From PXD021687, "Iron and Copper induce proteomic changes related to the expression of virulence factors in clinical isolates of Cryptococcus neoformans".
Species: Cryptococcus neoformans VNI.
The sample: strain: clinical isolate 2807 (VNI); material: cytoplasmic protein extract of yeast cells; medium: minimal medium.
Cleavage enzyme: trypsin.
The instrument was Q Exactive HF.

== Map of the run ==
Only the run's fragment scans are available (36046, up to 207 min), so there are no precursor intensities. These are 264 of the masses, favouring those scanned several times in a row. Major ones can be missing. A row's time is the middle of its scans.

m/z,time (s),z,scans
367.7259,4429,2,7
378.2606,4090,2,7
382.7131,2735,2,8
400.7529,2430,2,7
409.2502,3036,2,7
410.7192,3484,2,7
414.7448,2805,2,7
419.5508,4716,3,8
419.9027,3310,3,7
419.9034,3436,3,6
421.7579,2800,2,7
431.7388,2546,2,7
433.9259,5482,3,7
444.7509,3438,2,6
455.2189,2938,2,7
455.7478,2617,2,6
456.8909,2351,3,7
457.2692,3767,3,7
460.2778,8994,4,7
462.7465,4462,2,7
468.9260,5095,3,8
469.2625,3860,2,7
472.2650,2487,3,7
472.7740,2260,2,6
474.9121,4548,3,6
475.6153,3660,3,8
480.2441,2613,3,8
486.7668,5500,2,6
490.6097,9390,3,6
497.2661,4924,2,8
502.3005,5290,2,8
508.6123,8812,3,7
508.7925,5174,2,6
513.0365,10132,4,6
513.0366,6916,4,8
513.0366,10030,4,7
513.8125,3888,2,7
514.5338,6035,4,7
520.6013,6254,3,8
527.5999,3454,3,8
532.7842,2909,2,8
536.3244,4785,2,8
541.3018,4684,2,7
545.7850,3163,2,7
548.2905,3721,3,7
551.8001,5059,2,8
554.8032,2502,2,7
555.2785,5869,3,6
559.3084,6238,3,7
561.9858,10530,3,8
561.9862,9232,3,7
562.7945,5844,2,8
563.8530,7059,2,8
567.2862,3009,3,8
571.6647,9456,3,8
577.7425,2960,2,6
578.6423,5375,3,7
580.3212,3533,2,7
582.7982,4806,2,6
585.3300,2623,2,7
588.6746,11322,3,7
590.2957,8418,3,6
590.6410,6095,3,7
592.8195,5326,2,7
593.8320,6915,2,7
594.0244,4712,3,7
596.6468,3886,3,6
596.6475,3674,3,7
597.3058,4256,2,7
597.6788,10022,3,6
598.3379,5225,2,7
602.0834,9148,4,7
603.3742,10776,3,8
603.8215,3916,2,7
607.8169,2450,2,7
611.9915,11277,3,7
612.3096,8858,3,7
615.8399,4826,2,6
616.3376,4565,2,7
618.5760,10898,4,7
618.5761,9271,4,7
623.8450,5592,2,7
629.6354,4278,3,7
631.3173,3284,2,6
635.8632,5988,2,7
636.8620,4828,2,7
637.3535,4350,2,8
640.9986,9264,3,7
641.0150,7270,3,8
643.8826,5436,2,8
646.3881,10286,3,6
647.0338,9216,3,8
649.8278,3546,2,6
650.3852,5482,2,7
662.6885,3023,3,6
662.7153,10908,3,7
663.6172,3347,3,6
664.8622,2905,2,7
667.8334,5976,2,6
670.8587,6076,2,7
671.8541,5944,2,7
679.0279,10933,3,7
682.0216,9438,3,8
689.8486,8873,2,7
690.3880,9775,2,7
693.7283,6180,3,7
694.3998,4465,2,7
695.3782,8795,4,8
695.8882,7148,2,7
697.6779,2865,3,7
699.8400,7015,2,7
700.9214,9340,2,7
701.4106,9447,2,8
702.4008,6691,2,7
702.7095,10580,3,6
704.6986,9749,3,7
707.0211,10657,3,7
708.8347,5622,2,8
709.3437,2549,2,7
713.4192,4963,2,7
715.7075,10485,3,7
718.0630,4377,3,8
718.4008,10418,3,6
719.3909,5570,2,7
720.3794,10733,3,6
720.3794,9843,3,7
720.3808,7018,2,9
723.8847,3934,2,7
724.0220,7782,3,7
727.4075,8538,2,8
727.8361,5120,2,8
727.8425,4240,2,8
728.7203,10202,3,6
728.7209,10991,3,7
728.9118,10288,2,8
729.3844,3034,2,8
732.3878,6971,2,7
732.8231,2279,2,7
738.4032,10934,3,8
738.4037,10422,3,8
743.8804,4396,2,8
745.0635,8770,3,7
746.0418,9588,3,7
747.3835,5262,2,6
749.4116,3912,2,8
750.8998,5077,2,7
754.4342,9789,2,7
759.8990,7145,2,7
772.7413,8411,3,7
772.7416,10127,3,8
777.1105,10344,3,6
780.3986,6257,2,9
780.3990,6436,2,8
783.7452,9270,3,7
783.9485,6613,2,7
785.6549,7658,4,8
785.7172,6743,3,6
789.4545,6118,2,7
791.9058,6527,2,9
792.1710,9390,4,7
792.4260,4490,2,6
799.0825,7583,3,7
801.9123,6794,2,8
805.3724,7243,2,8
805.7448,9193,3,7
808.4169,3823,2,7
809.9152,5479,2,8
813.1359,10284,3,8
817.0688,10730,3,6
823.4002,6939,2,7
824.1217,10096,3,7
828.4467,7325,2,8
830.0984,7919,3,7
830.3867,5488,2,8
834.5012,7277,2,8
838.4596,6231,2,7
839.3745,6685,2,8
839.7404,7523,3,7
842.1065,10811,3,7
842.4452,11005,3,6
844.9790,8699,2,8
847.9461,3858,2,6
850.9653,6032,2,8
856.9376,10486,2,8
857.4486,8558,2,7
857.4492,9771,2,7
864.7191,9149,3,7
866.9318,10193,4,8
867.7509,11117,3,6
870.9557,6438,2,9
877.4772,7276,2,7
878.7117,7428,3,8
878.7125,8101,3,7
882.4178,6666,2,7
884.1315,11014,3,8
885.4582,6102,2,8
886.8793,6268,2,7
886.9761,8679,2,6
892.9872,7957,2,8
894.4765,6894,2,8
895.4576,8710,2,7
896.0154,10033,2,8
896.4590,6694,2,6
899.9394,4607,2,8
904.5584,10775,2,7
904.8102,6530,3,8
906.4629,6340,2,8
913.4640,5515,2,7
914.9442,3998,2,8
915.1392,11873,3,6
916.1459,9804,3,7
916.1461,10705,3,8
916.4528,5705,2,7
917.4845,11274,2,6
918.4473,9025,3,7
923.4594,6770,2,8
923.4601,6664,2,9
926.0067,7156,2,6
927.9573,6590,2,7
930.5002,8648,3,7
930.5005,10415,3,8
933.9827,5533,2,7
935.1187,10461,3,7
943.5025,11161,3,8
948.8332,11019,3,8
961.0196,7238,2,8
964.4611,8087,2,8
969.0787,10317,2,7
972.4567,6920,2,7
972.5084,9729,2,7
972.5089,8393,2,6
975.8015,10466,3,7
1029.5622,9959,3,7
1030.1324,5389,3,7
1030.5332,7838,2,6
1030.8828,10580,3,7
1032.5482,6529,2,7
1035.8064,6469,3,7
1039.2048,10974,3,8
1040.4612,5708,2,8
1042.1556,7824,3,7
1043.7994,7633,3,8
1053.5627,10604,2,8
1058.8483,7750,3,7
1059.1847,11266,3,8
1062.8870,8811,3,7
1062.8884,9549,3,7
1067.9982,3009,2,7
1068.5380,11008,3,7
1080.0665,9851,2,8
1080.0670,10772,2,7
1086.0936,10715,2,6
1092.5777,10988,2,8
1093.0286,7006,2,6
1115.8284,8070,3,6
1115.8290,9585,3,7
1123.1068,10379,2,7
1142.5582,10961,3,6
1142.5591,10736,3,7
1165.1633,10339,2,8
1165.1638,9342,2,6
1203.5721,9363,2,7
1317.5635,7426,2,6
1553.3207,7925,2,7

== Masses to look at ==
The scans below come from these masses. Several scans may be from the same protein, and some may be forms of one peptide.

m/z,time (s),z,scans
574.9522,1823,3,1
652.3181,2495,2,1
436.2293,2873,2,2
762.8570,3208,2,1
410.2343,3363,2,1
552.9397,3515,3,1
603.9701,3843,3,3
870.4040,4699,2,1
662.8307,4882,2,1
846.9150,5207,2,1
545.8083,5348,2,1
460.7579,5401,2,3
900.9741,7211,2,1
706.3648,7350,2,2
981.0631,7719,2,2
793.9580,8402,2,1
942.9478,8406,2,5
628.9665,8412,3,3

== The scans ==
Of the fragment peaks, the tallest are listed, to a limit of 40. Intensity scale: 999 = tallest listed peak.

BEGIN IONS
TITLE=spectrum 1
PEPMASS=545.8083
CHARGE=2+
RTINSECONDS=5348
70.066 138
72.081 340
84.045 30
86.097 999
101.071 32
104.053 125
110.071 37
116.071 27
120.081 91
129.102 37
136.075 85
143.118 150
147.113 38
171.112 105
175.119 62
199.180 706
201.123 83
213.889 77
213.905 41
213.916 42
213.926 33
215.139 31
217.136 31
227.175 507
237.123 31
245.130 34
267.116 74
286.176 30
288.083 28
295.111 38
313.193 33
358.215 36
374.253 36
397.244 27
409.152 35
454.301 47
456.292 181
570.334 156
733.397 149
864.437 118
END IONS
What it could be:
1. LLMYNPLAR | 99%
Protein: DNA-directed RNA polymerases I, II, and III subunit RPABC5 (CNAG_06734, J9VMZ9)
Labelled peaks: 70.066 (P immonium); 86.097 (L/I immonium); 104.053 (M immonium); 136.075 (Y immonium); 175.119 (y1); 199.180 (a2); 217.136 (LM-CO internal); 227.175 (b2); 245.130 (LM internal); 267.116 (MY-CO internal); 295.111 (MY internal); 358.215 (b3); 409.152 (MYN internal); 456.292 (y4); 570.334 (y5); 733.397 (y6); 864.437 (y7)

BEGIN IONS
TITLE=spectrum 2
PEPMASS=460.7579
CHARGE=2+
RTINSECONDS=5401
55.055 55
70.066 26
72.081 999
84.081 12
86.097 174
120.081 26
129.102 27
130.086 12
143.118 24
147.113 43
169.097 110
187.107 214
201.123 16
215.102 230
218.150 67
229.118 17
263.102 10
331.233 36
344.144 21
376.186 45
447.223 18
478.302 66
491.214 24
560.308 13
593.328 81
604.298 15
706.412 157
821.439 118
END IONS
What it could be:
1. VDLDFLAK | 99%
Protein: Transitional endoplasmic reticulum ATPase (CNAG_04851, J9VXL1)
Labelled peaks: 72.081 (V immonium); 84.081 (K-NH3 immonium); 86.097 (L/I immonium); 120.081 (F immonium); 129.102 (y1-H2O); 130.086 (y1-NH3); 147.113 (y1); 187.107 (a2); 201.123 (y2-NH3); 215.102 (b2); 218.150 (y2); 229.118 (DL internal); 263.102 (DF internal); 331.233 (y3); 344.144 (DLD internal); 376.186 (LDF internal); 447.223 (DFLA internal); 478.302 (y4); 491.214 (DLDF internal); 593.328 (y5); 706.412 (y6); 821.439 (y7)

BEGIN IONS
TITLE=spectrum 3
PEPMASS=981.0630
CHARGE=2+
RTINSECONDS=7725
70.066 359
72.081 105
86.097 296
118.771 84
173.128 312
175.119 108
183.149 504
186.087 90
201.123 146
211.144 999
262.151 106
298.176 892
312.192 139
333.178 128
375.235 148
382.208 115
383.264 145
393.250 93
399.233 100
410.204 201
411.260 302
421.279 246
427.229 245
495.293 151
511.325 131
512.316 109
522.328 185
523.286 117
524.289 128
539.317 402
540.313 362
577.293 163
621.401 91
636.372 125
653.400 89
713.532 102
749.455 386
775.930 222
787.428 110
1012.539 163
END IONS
What it could be:
1. SIPLPLTGGIPQPLSDLSR | 90%
Protein: Inositol-1-monophosphatase (CNAG_03262, J9VQG3)
Labelled peaks: 70.066 (P immonium); 86.097 (L/I immonium); 173.128 (a2); 175.119 (y1); 201.123 (b2); 262.151 (y2); 298.176 (b3); 312.192 (PLT internal); 375.235 (y3); 383.264 (a4); 393.250 (b4-H2O); 411.260 (b4); 421.279 (IPLP internal); 522.328 (PLPLT internal); 523.286 (PQPLS internal); 539.317 (PLTGGI internal); 577.293 (y5); 621.401 (b6); 775.930 (y15 2+); 787.428 (y7); 1012.539 (y9)
Probable co-eluting peptide: LGANAILGVSMAVSEAAAADK/2 at m/z 980.02, with 333.178 (y3); 427.229 (b5); 540.313 (b6); 653.400 (b7)

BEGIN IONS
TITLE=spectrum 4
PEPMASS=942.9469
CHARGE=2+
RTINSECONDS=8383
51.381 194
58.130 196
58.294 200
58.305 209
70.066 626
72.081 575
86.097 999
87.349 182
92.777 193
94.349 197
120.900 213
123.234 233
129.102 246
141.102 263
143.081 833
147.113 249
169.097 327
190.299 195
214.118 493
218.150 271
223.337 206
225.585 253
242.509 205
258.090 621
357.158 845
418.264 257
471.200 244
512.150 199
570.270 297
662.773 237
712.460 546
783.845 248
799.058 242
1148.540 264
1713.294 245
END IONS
What it could be:
1. AAAPC[+57.0215]VMFFDELDSIAK | 90%
Protein: Transitional endoplasmic reticulum ATPase (CNAG_04851, J9VXL1)
Labelled peaks: 70.066 (P immonium); 72.081 (V immonium); 86.097 (L/I immonium); 129.102 (y1-H2O); 141.102 (AP-CO internal); 143.081 (b2); 147.113 (y1); 169.097 (AP internal); 214.118 (b3); 218.150 (y2); 258.090 (PC[+57.0215] internal); 357.158 (PC[+57.0215]V internal); 418.264 (y4); 471.200 (b5); 570.270 (b6)

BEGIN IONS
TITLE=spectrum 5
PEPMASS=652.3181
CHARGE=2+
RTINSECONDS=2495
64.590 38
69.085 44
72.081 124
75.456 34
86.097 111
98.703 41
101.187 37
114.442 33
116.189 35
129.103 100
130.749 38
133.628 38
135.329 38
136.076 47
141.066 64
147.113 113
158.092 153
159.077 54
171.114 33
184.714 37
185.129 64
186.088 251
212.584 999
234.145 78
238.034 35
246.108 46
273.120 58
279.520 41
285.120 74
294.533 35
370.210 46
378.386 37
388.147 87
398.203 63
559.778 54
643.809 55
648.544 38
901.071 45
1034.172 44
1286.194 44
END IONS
What it could be:
1. NASDPTHSFLSK | 90%
Protein: Heterokaryon incompatibility protein HET-C (CNAG_03638, J9VIA8)
Labelled peaks: 86.097 (L/I immonium); 129.103 (y1-H2O); 147.113 (y1); 158.092 (a2); 186.088 (b2); 234.145 (y2); 273.120 (b3); 388.147 (b4); 559.778 (y10 2+); 643.809 (prec-NH3 2+)

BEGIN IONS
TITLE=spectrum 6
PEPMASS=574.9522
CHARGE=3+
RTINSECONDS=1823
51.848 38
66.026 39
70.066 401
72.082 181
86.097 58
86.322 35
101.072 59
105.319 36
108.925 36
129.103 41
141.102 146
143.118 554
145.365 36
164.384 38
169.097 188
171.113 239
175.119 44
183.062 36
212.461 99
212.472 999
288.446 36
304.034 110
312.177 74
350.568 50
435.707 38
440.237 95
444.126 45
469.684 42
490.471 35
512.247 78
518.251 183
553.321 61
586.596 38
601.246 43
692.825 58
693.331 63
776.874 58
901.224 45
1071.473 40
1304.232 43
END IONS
What it could be:
1. AVPATDSESPSQIQHR | 90%
Protein: Inositol-1-monophosphatase (CNAG_03262, J9VQG3)
Labelled peaks: 70.066 (P immonium); 72.082 (V immonium); 86.097 (L/I immonium); 101.072 (Q immonium); 141.102 (PA-CO internal); 143.118 (a2); 169.097 (PA internal); 171.113 (b2); 175.119 (y1); 312.177 (y2); 440.237 (y3); 518.251 (y14 3+); 553.321 (y4); 601.246 (PATDSE internal); 692.825 (y12 2+); 693.331 (y12 2+ isotope); 776.874 (y14 2+)

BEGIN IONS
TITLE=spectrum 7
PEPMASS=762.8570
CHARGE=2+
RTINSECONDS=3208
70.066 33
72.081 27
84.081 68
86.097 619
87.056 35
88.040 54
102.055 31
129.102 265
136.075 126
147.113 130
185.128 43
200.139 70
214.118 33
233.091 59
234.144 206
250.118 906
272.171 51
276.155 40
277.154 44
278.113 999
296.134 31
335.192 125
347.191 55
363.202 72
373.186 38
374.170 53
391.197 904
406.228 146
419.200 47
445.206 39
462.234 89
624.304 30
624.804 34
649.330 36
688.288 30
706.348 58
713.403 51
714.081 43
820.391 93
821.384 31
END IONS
What it could be:
1. NYIANENGGWATSK | 99%
Protein: Heterokaryon incompatibility protein HET-C (CNAG_03638, J9VIA8)
Labelled peaks: 84.081 (K-NH3 immonium); 86.097 (L/I immonium); 87.056 (a1); 102.055 (E immonium); 129.102 (y1-H2O); 136.075 (Y immonium); 147.113 (y1); 185.128 (IA internal); 234.144 (y2); 250.118 (a2); 277.154 (YI internal); 278.113 (b2); 335.192 (y3); 363.202 (a3); 373.186 (b3-H2O); 374.170 (b3-NH3); 391.197 (b3); 406.228 (y4); 445.206 (b4-NH3); 462.234 (b4); 624.304 (y12 2+); 624.804 (y12 2+ isotope); 649.330 (y6); 688.288 (b6-NH3); 706.348 (y7); 820.391 (y8)

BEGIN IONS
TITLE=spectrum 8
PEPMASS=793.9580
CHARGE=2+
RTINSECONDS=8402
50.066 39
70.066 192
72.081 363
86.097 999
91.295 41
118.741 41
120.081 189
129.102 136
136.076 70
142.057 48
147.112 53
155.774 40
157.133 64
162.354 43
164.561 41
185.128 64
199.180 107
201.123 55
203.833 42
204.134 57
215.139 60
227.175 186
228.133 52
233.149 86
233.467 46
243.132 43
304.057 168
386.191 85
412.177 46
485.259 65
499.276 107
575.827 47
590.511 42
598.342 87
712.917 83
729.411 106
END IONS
What it could be: unassigned

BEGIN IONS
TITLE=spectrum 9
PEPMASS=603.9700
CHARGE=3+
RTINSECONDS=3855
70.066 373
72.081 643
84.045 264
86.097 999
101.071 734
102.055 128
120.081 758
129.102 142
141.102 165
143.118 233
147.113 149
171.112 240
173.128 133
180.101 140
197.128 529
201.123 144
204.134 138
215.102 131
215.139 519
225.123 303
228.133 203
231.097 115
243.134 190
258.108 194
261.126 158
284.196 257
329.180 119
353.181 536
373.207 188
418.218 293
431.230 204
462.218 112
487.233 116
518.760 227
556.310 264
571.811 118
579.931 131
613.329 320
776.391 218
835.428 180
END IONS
What it could be:
1. ELQETVQFPVEHPEK | 90%
Protein: Transitional endoplasmic reticulum ATPase (CNAG_04851, J9VXL1)
Labelled peaks: 70.066 (P immonium); 72.081 (V immonium); 84.045 (E-H2O immonium); 86.097 (L/I immonium); 101.071 (Q immonium); 102.055 (a1); 120.081 (F immonium); 129.102 (y1-H2O); 147.113 (y1); 173.128 (TV-CO internal); 197.128 (PV internal); 201.123 (TV internal); 215.139 (a2); 225.123 (b2-H2O); 228.133 (VQ internal); 231.097 (ET internal); 243.134 (b2); 258.108 (QE internal); 329.180 (TVQ internal); 353.181 (b3-H2O); 373.207 (y3); 418.218 (y7 2+); 835.428 (y7)

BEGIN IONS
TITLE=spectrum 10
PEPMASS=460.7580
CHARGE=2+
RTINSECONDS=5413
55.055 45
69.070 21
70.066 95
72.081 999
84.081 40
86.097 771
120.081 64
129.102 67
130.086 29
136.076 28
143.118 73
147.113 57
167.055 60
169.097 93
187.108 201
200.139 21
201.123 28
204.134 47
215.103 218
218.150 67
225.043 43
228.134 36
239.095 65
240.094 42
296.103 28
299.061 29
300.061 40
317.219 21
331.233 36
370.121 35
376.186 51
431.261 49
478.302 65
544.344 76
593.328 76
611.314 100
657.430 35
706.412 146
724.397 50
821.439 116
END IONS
The same precursor as scan 2 and at about the same time. Recurring here: that scan's b2, y1, y2, y3, y4, y5, y6 and y7.
What it could be:
1. VDLDFLAK | 99%
Protein: Transitional endoplasmic reticulum ATPase (CNAG_04851, J9VXL1)
Labelled peaks: 72.081 (V immonium); 84.081 (K-NH3 immonium); 86.097 (L/I immonium); 120.081 (F immonium); 129.102 (y1-H2O); 130.086 (y1-NH3); 147.113 (y1); 187.108 (a2); 200.139 (y2-H2O); 201.123 (y2-NH3); 215.103 (b2); 218.150 (y2); 331.233 (y3); 376.186 (LDF internal); 478.302 (y4); 593.328 (y5); 706.412 (y6); 821.439 (y7)

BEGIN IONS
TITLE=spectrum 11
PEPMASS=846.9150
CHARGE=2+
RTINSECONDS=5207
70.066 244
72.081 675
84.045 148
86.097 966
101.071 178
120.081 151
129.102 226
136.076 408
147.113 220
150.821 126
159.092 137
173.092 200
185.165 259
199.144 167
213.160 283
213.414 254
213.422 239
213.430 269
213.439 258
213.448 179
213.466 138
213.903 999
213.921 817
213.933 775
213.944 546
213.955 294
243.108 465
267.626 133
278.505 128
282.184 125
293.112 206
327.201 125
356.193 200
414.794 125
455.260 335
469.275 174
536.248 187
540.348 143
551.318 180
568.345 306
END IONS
What it could be:
1. VLNQILTEMDGM[+15.9949]NAK | 85%
2. VLNQILTEM[+15.9949]DGMNAK | 5%
The doubt is over which residue is modified.
Protein: Transitional endoplasmic reticulum ATPase (CNAG_04851, J9VXL1)
Labelled peaks for the first candidate: 72.081 (V immonium); 84.045 (E-H2O immonium); 86.097 (L/I immonium); 101.071 (Q immonium); 129.102 (y1-H2O); 147.113 (y1); 185.165 (a2); 213.160 (b2); 327.201 (b3); 356.193 (LNQ internal); 455.260 (b4); 469.275 (LNQI internal); 536.248 (y5); 540.348 (a5); 551.318 (b5-NH3); 568.345 (b5)

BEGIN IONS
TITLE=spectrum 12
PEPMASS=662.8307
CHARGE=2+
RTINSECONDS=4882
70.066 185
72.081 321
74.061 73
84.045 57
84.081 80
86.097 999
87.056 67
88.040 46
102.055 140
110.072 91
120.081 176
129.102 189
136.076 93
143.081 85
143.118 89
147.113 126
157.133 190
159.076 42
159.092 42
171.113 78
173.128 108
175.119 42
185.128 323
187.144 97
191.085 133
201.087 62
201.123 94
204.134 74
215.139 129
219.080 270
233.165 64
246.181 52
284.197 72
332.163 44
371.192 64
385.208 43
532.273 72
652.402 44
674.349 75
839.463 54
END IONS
What it could be:
1. SMISAFNAGEIGK | 90%
Protein: 26S proteasome regulatory subunit N9 (CNAG_04014, J9VLQ3)
Labelled peaks: 84.045 (E-H2O immonium); 84.081 (K-NH3 immonium); 86.097 (L/I immonium); 87.056 (N immonium); 102.055 (E immonium); 120.081 (F immonium); 129.102 (y1-H2O); 147.113 (y1); 191.085 (a2); 204.134 (y2); 219.080 (b2); 332.163 (b3); 371.192 (AGEI internal)

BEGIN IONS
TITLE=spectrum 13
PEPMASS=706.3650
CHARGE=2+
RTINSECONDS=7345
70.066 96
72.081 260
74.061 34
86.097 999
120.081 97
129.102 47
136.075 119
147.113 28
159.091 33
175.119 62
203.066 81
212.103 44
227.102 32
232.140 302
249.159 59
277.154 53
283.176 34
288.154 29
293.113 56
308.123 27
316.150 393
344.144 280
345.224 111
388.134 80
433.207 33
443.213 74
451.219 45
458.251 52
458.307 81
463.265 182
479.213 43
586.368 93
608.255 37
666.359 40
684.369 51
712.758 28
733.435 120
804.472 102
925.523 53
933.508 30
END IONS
What it could be:
1. SDLYEAFQLLGR | 99%
Protein: Heterokaryon incompatibility protein HET-C (CNAG_03638, J9VIA8)
Labelled peaks: 86.097 (L/I immonium); 120.081 (F immonium); 136.075 (Y immonium); 175.119 (y1); 203.066 (b2); 232.140 (y2); 249.159 (LY-CO internal); 277.154 (LY internal); 288.154 (a3); 293.113 (YE internal); 316.150 (b3); 345.224 (y3); 451.219 (a4); 458.251 (y8-H2O 2+); 458.307 (y4); 479.213 (b4); 586.368 (y5); 608.255 (b5); 733.435 (y6); 804.472 (y7); 933.508 (y8)

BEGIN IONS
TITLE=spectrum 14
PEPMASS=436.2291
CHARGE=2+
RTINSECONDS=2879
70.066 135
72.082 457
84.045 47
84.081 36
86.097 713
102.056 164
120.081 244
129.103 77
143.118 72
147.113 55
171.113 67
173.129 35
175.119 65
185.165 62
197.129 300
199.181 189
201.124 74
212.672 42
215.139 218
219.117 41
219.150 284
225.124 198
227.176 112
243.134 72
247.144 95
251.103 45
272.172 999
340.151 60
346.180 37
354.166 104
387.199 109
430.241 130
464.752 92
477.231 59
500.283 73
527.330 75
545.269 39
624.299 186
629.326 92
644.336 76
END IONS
What it could be:
1. ELEIDPR | 99%
Protein: Heterokaryon incompatibility protein HET-C (CNAG_03638, J9VIA8)
Labelled peaks: 70.066 (P immonium); 84.045 (E-H2O immonium); 86.097 (L/I immonium); 102.056 (a1); 175.119 (y1); 215.139 (a2); 225.124 (b2-H2O); 243.134 (b2); 272.172 (y2); 354.166 (b3-H2O); 387.199 (y3); 500.283 (y4); 629.326 (y5)

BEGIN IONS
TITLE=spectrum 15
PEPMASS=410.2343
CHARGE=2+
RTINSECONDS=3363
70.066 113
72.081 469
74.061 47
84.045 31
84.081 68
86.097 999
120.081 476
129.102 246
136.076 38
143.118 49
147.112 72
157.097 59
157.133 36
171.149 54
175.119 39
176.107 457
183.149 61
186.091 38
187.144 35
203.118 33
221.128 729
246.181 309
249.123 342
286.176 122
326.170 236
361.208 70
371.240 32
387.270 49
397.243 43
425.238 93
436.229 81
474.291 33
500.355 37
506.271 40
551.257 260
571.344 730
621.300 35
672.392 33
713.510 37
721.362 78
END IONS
What it could be:
1. FTPLDVK | 99%
Protein: Heterokaryon incompatibility protein HET-C (CNAG_03638, J9VIA8)
Labelled peaks: 70.066 (P immonium); 72.081 (V immonium); 74.061 (T immonium); 84.081 (K-NH3 immonium); 86.097 (L/I immonium); 120.081 (F immonium); 129.102 (y1-H2O); 147.112 (y1); 221.128 (a2); 246.181 (y2); 249.123 (b2); 286.176 (y5 2+); 326.170 (PLD internal); 361.208 (y3); 425.238 (PLDV internal); 474.291 (y4); 571.344 (y5); 672.392 (y6)

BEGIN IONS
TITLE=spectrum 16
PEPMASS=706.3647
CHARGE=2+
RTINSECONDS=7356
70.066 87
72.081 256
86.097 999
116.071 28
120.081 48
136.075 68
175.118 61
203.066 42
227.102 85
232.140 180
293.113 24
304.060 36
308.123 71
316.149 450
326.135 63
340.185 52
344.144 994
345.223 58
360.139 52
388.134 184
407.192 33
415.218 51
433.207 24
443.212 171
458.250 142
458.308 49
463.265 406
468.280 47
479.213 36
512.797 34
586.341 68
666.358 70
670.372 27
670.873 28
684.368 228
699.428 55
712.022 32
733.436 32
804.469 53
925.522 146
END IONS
The same precursor as scan 13 and at about the same time. Shared peaks include scan 13's b3, b4, y1, y2, y3, y4, y6 and y7.
What it could be:
1. SDLYEAFQLLGR | 99%
Protein: Heterokaryon incompatibility protein HET-C (CNAG_03638, J9VIA8)
Labelled peaks: 86.097 (L/I immonium); 120.081 (F immonium); 136.075 (Y immonium); 175.118 (y1); 203.066 (b2); 232.140 (y2); 316.149 (b3); 345.223 (y3); 458.250 (y8-H2O 2+); 458.308 (y4); 479.213 (b4); 733.436 (y6); 804.469 (y7)

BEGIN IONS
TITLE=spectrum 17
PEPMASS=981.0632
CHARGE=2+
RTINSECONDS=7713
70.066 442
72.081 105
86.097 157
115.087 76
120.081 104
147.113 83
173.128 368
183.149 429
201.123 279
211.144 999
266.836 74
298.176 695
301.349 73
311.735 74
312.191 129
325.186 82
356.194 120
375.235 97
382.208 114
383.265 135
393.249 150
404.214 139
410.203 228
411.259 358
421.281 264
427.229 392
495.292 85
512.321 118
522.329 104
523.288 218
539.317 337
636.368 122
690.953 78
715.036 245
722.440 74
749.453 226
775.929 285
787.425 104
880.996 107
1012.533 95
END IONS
The same precursor as scan 3 and at about the same time. The peaks in common include that scan's b2, b3, b4, y3, y7, y9 and y15 2+.
What it could be:
1. SIPLPLTGGIPQPLSDLSR | 90%
Protein: Inositol-1-monophosphatase (CNAG_03262, J9VQG3)
Labelled peaks: 70.066 (P immonium); 86.097 (L/I immonium); 173.128 (a2); 201.123 (b2); 298.176 (b3); 312.191 (PLT internal); 325.186 (GGIP internal); 375.235 (y3); 383.265 (a4); 393.249 (b4-H2O); 411.259 (b4); 421.281 (IPLP internal); 522.329 (PLPLT internal); 523.288 (PQPLS internal); 539.317 (PLTGGI internal); 722.440 (b7); 775.929 (y15 2+); 787.425 (y7); 880.996 (y17 2+); 1012.533 (y9)

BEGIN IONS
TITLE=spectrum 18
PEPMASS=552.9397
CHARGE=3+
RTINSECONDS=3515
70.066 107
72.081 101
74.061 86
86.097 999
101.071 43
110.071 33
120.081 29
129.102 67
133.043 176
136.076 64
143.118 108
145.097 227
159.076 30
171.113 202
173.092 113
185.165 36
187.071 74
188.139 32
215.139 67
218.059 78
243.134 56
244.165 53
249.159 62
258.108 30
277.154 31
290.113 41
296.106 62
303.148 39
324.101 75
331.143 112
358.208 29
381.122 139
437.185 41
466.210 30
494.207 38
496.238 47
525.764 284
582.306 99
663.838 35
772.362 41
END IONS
What it could be:
1. LGC[+57.0215]YLPTEHIDNPK | 99%
Protein: Heterokaryon incompatibility protein HET-C (CNAG_03638, J9VIA8)
Labelled peaks: 70.066 (P immonium); 74.061 (y1 2+); 86.097 (L/I immonium); 110.071 (H immonium); 129.102 (y1-H2O); 133.043 (C(cam) immonium); 136.076 (Y immonium); 143.118 (a2); 171.113 (b2); 218.059 (GC[+57.0215] internal); 244.165 (y2); 249.159 (YL-CO internal); 277.154 (YL internal); 296.106 (C[+57.0215]Y-CO internal); 303.148 (a3); 324.101 (C[+57.0215]Y internal); 331.143 (b3); 358.208 (y3); 381.122 (GC[+57.0215]Y internal); 437.185 (C[+57.0215]YL internal); 466.210 (a4); 494.207 (b4); 496.238 (y12 3+); 525.764 (y9 2+); 582.306 (y10 2+); 663.838 (y11 2+); 772.362 (y13 2+)

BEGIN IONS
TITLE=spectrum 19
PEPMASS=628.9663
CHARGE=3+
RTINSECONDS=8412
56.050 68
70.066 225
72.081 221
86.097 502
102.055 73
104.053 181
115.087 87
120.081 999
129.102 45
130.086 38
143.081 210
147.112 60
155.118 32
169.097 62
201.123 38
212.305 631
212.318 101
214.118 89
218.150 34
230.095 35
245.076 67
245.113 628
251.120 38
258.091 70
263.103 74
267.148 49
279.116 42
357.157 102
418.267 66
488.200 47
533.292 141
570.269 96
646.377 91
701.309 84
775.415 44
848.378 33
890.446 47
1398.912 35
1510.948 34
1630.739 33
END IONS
Same neutral mass as scan 4, in a different charge state and at about the same time. Recurring here: scan 4's b2, b3, b6, y1, y2 and y4.
What it could be:
1. AAAPC[+57.0215]VMFFDELDSIAK | 99%
Protein: Transitional endoplasmic reticulum ATPase (CNAG_04851, J9VXL1)
Labelled peaks: 70.066 (P immonium); 72.081 (V immonium); 86.097 (L/I immonium); 102.055 (E immonium); 104.053 (M immonium); 115.087 (a2); 120.081 (F immonium); 129.102 (y1-H2O); 130.086 (y1-NH3); 143.081 (b2); 147.112 (y1); 169.097 (AP internal); 201.123 (y2-NH3); 214.118 (b3); 218.150 (y2); 230.095 (PC[+57.0215]-CO internal); 245.076 (DE internal); 251.120 (MF-CO internal); 258.091 (PC[+57.0215] internal); 263.103 (FD internal); 267.148 (y5 2+); 279.116 (MF internal); 357.157 (PC[+57.0215]V internal); 418.267 (y4); 488.200 (PC[+57.0215]VM internal); 533.292 (y5); 570.269 (b6); 646.377 (y6); 701.309 (b7); 775.415 (y7); 848.378 (b8); 890.446 (y8)

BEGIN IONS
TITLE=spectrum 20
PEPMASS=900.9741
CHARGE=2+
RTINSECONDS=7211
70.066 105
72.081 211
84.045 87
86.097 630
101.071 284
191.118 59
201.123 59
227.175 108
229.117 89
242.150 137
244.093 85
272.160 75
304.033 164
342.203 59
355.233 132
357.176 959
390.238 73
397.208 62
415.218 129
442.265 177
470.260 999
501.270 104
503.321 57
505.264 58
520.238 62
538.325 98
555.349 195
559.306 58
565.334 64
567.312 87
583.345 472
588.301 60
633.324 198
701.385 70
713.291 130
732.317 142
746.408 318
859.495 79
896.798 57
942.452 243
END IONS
What it could be:
1. LDQLIYIPLPDEESR | 99%
Protein: Transitional endoplasmic reticulum ATPase (CNAG_04851, J9VXL1)
Labelled peaks: 70.066 (P immonium); 84.045 (E-H2O immonium); 86.097 (L/I immonium); 101.071 (Q immonium); 201.123 (a2); 227.175 (LI internal); 229.117 (b2); 242.150 (QL internal); 244.093 (DQ internal); 355.233 (QLI internal); 357.176 (b3); 390.238 (LIY internal); 442.265 (a4); 470.260 (b4); 503.321 (LIYI internal); 520.238 (y4); 555.349 (a5); 565.334 (b5-H2O); 583.345 (b5); 732.317 (y6); 746.408 (b6); 859.495 (b7); 942.452 (y8)

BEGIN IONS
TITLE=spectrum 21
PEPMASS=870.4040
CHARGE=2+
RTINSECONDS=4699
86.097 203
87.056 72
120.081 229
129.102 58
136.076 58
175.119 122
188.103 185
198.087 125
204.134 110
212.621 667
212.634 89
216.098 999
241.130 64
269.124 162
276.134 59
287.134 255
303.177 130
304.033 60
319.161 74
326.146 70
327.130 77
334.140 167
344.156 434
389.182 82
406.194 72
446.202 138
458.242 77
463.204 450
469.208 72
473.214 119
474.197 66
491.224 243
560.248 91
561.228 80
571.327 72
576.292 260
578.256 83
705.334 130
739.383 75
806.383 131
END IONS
What it could be:
1. NTAGFSGADLTEIC[+57.0215]QR | 99%
Protein: Transitional endoplasmic reticulum ATPase (CNAG_04851, J9VXL1)
Labelled peaks: 86.097 (L/I immonium); 87.056 (a1); 120.081 (F immonium); 175.119 (y1); 188.103 (a2); 198.087 (b2-H2O); 216.098 (b2); 269.124 (b3-H2O); 276.134 (AGF internal); 287.134 (b3); 303.177 (y2); 326.146 (b4-H2O); 327.130 (b4-NH3); 344.156 (b4); 463.204 (y3); 473.214 (b5-H2O); 474.197 (b5-NH3); 491.224 (b5); 560.248 (b6-H2O); 561.228 (b6-NH3); 576.292 (y4); 578.256 (b6); 705.334 (y5); 806.383 (y6)

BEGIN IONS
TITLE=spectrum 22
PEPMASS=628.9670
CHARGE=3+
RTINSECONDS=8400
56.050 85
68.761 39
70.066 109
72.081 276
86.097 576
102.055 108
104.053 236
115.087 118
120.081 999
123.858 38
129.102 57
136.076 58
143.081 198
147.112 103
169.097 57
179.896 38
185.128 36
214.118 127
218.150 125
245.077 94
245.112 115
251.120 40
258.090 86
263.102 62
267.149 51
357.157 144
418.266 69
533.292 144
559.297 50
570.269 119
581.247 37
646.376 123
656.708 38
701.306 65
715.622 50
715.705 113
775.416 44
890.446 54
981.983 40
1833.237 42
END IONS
Same neutral mass as scan 4, at another charge and at about the same time. The peaks in common include that scan's b2, b3, b6, y1, y2 and y4.
What it could be:
1. AAAPC[+57.0215]VMFFDELDSIAK | 99%
Protein: Transitional endoplasmic reticulum ATPase (CNAG_04851, J9VXL1)
Labelled peaks: 70.066 (P immonium); 72.081 (V immonium); 86.097 (L/I immonium); 102.055 (E immonium); 104.053 (M immonium); 115.087 (a2); 120.081 (F immonium); 129.102 (y1-H2O); 143.081 (b2); 147.112 (y1); 169.097 (AP internal); 185.128 (IA internal); 214.118 (b3); 218.150 (y2); 245.077 (DE internal); 258.090 (PC[+57.0215] internal); 263.102 (FD internal); 267.149 (y5 2+); 357.157 (PC[+57.0215]V internal); 418.266 (y4); 533.292 (y5); 570.269 (b6); 646.376 (y6); 701.306 (b7); 775.416 (y7); 890.446 (y8)

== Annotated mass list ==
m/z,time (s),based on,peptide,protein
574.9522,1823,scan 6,AVPATDSESPSQIQHR,Inositol-1-monophosphatase (J9VQG3)
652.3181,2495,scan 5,NASDPTHSFLSK,Heterokaryon incompatibility protein HET-C (J9VIA8)
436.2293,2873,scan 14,ELEIDPR,Heterokaryon incompatibility protein HET-C (J9VIA8)
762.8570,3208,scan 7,NYIANENGGWATSK,Heterokaryon incompatibility protein HET-C (J9VIA8)
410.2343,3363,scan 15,FTPLDVK,Heterokaryon incompatibility protein HET-C (J9VIA8)
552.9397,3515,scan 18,LGC[+57.0215]YLPTEHIDNPK,Heterokaryon incompatibility protein HET-C (J9VIA8)
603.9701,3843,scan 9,ELQETVQFPVEHPEK,Transitional endoplasmic reticulum ATPase (J9VXL1)
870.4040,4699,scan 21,NTAGFSGADLTEIC[+57.0215]QR,Transitional endoplasmic reticulum ATPase (J9VXL1)
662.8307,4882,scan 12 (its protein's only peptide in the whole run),SMISAFNAGEIGK,26S proteasome regulatory subunit N9 (J9VLQ3) (rests on one peptide)
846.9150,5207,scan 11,VLNQILTEMDGM[+15.9949]NAK (site uncertain),Transitional endoplasmic reticulum ATPase (J9VXL1)
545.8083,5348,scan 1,LLMYNPLAR,"DNA-directed RNA polymerases I, II, and III subunit RPABC5 (J9VMZ9)"
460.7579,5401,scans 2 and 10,VDLDFLAK,Transitional endoplasmic reticulum ATPase (J9VXL1)
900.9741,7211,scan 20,LDQLIYIPLPDEESR,Transitional endoplasmic reticulum ATPase (J9VXL1)
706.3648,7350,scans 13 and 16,SDLYEAFQLLGR,Heterokaryon incompatibility protein HET-C (J9VIA8)
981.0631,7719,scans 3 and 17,SIPLPLTGGIPQPLSDLSR,Inositol-1-monophosphatase (J9VQG3)
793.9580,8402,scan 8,not assigned,-
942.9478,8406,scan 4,AAAPC[+57.0215]VMFFDELDSIAK,Transitional endoplasmic reticulum ATPase (J9VXL1)
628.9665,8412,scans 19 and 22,AAAPC[+57.0215]VMFFDELDSIAK,Transitional endoplasmic reticulum ATPase (J9VXL1)

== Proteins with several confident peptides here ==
- Scans 2, 4, 9, 10, 11, 19, 20, 21 and 22: 6 peptides of Transitional endoplasmic reticulum ATPase (CNAG_04851, J9VXL1). These scans cover residues 490-504, 570-586, 602-616, 641-655 and 672-695 of its 810 residues.
- Scans 3, 6 and 17: 2 peptides of Inositol-1-monophosphatase (CNAG_03262, J9VQG3). These scans cover residues 146-164 and 277-292 of its 311 residues.
- Scans 5, 7, 13, 14, 15, 16 and 18: 6 peptides of Heterokaryon incompatibility protein HET-C (CNAG_03638, J9VIA8). These scans cover residues 68-74, 128-141, 164-170, 175-188, 212-223 and 448-459 of its 781 residues.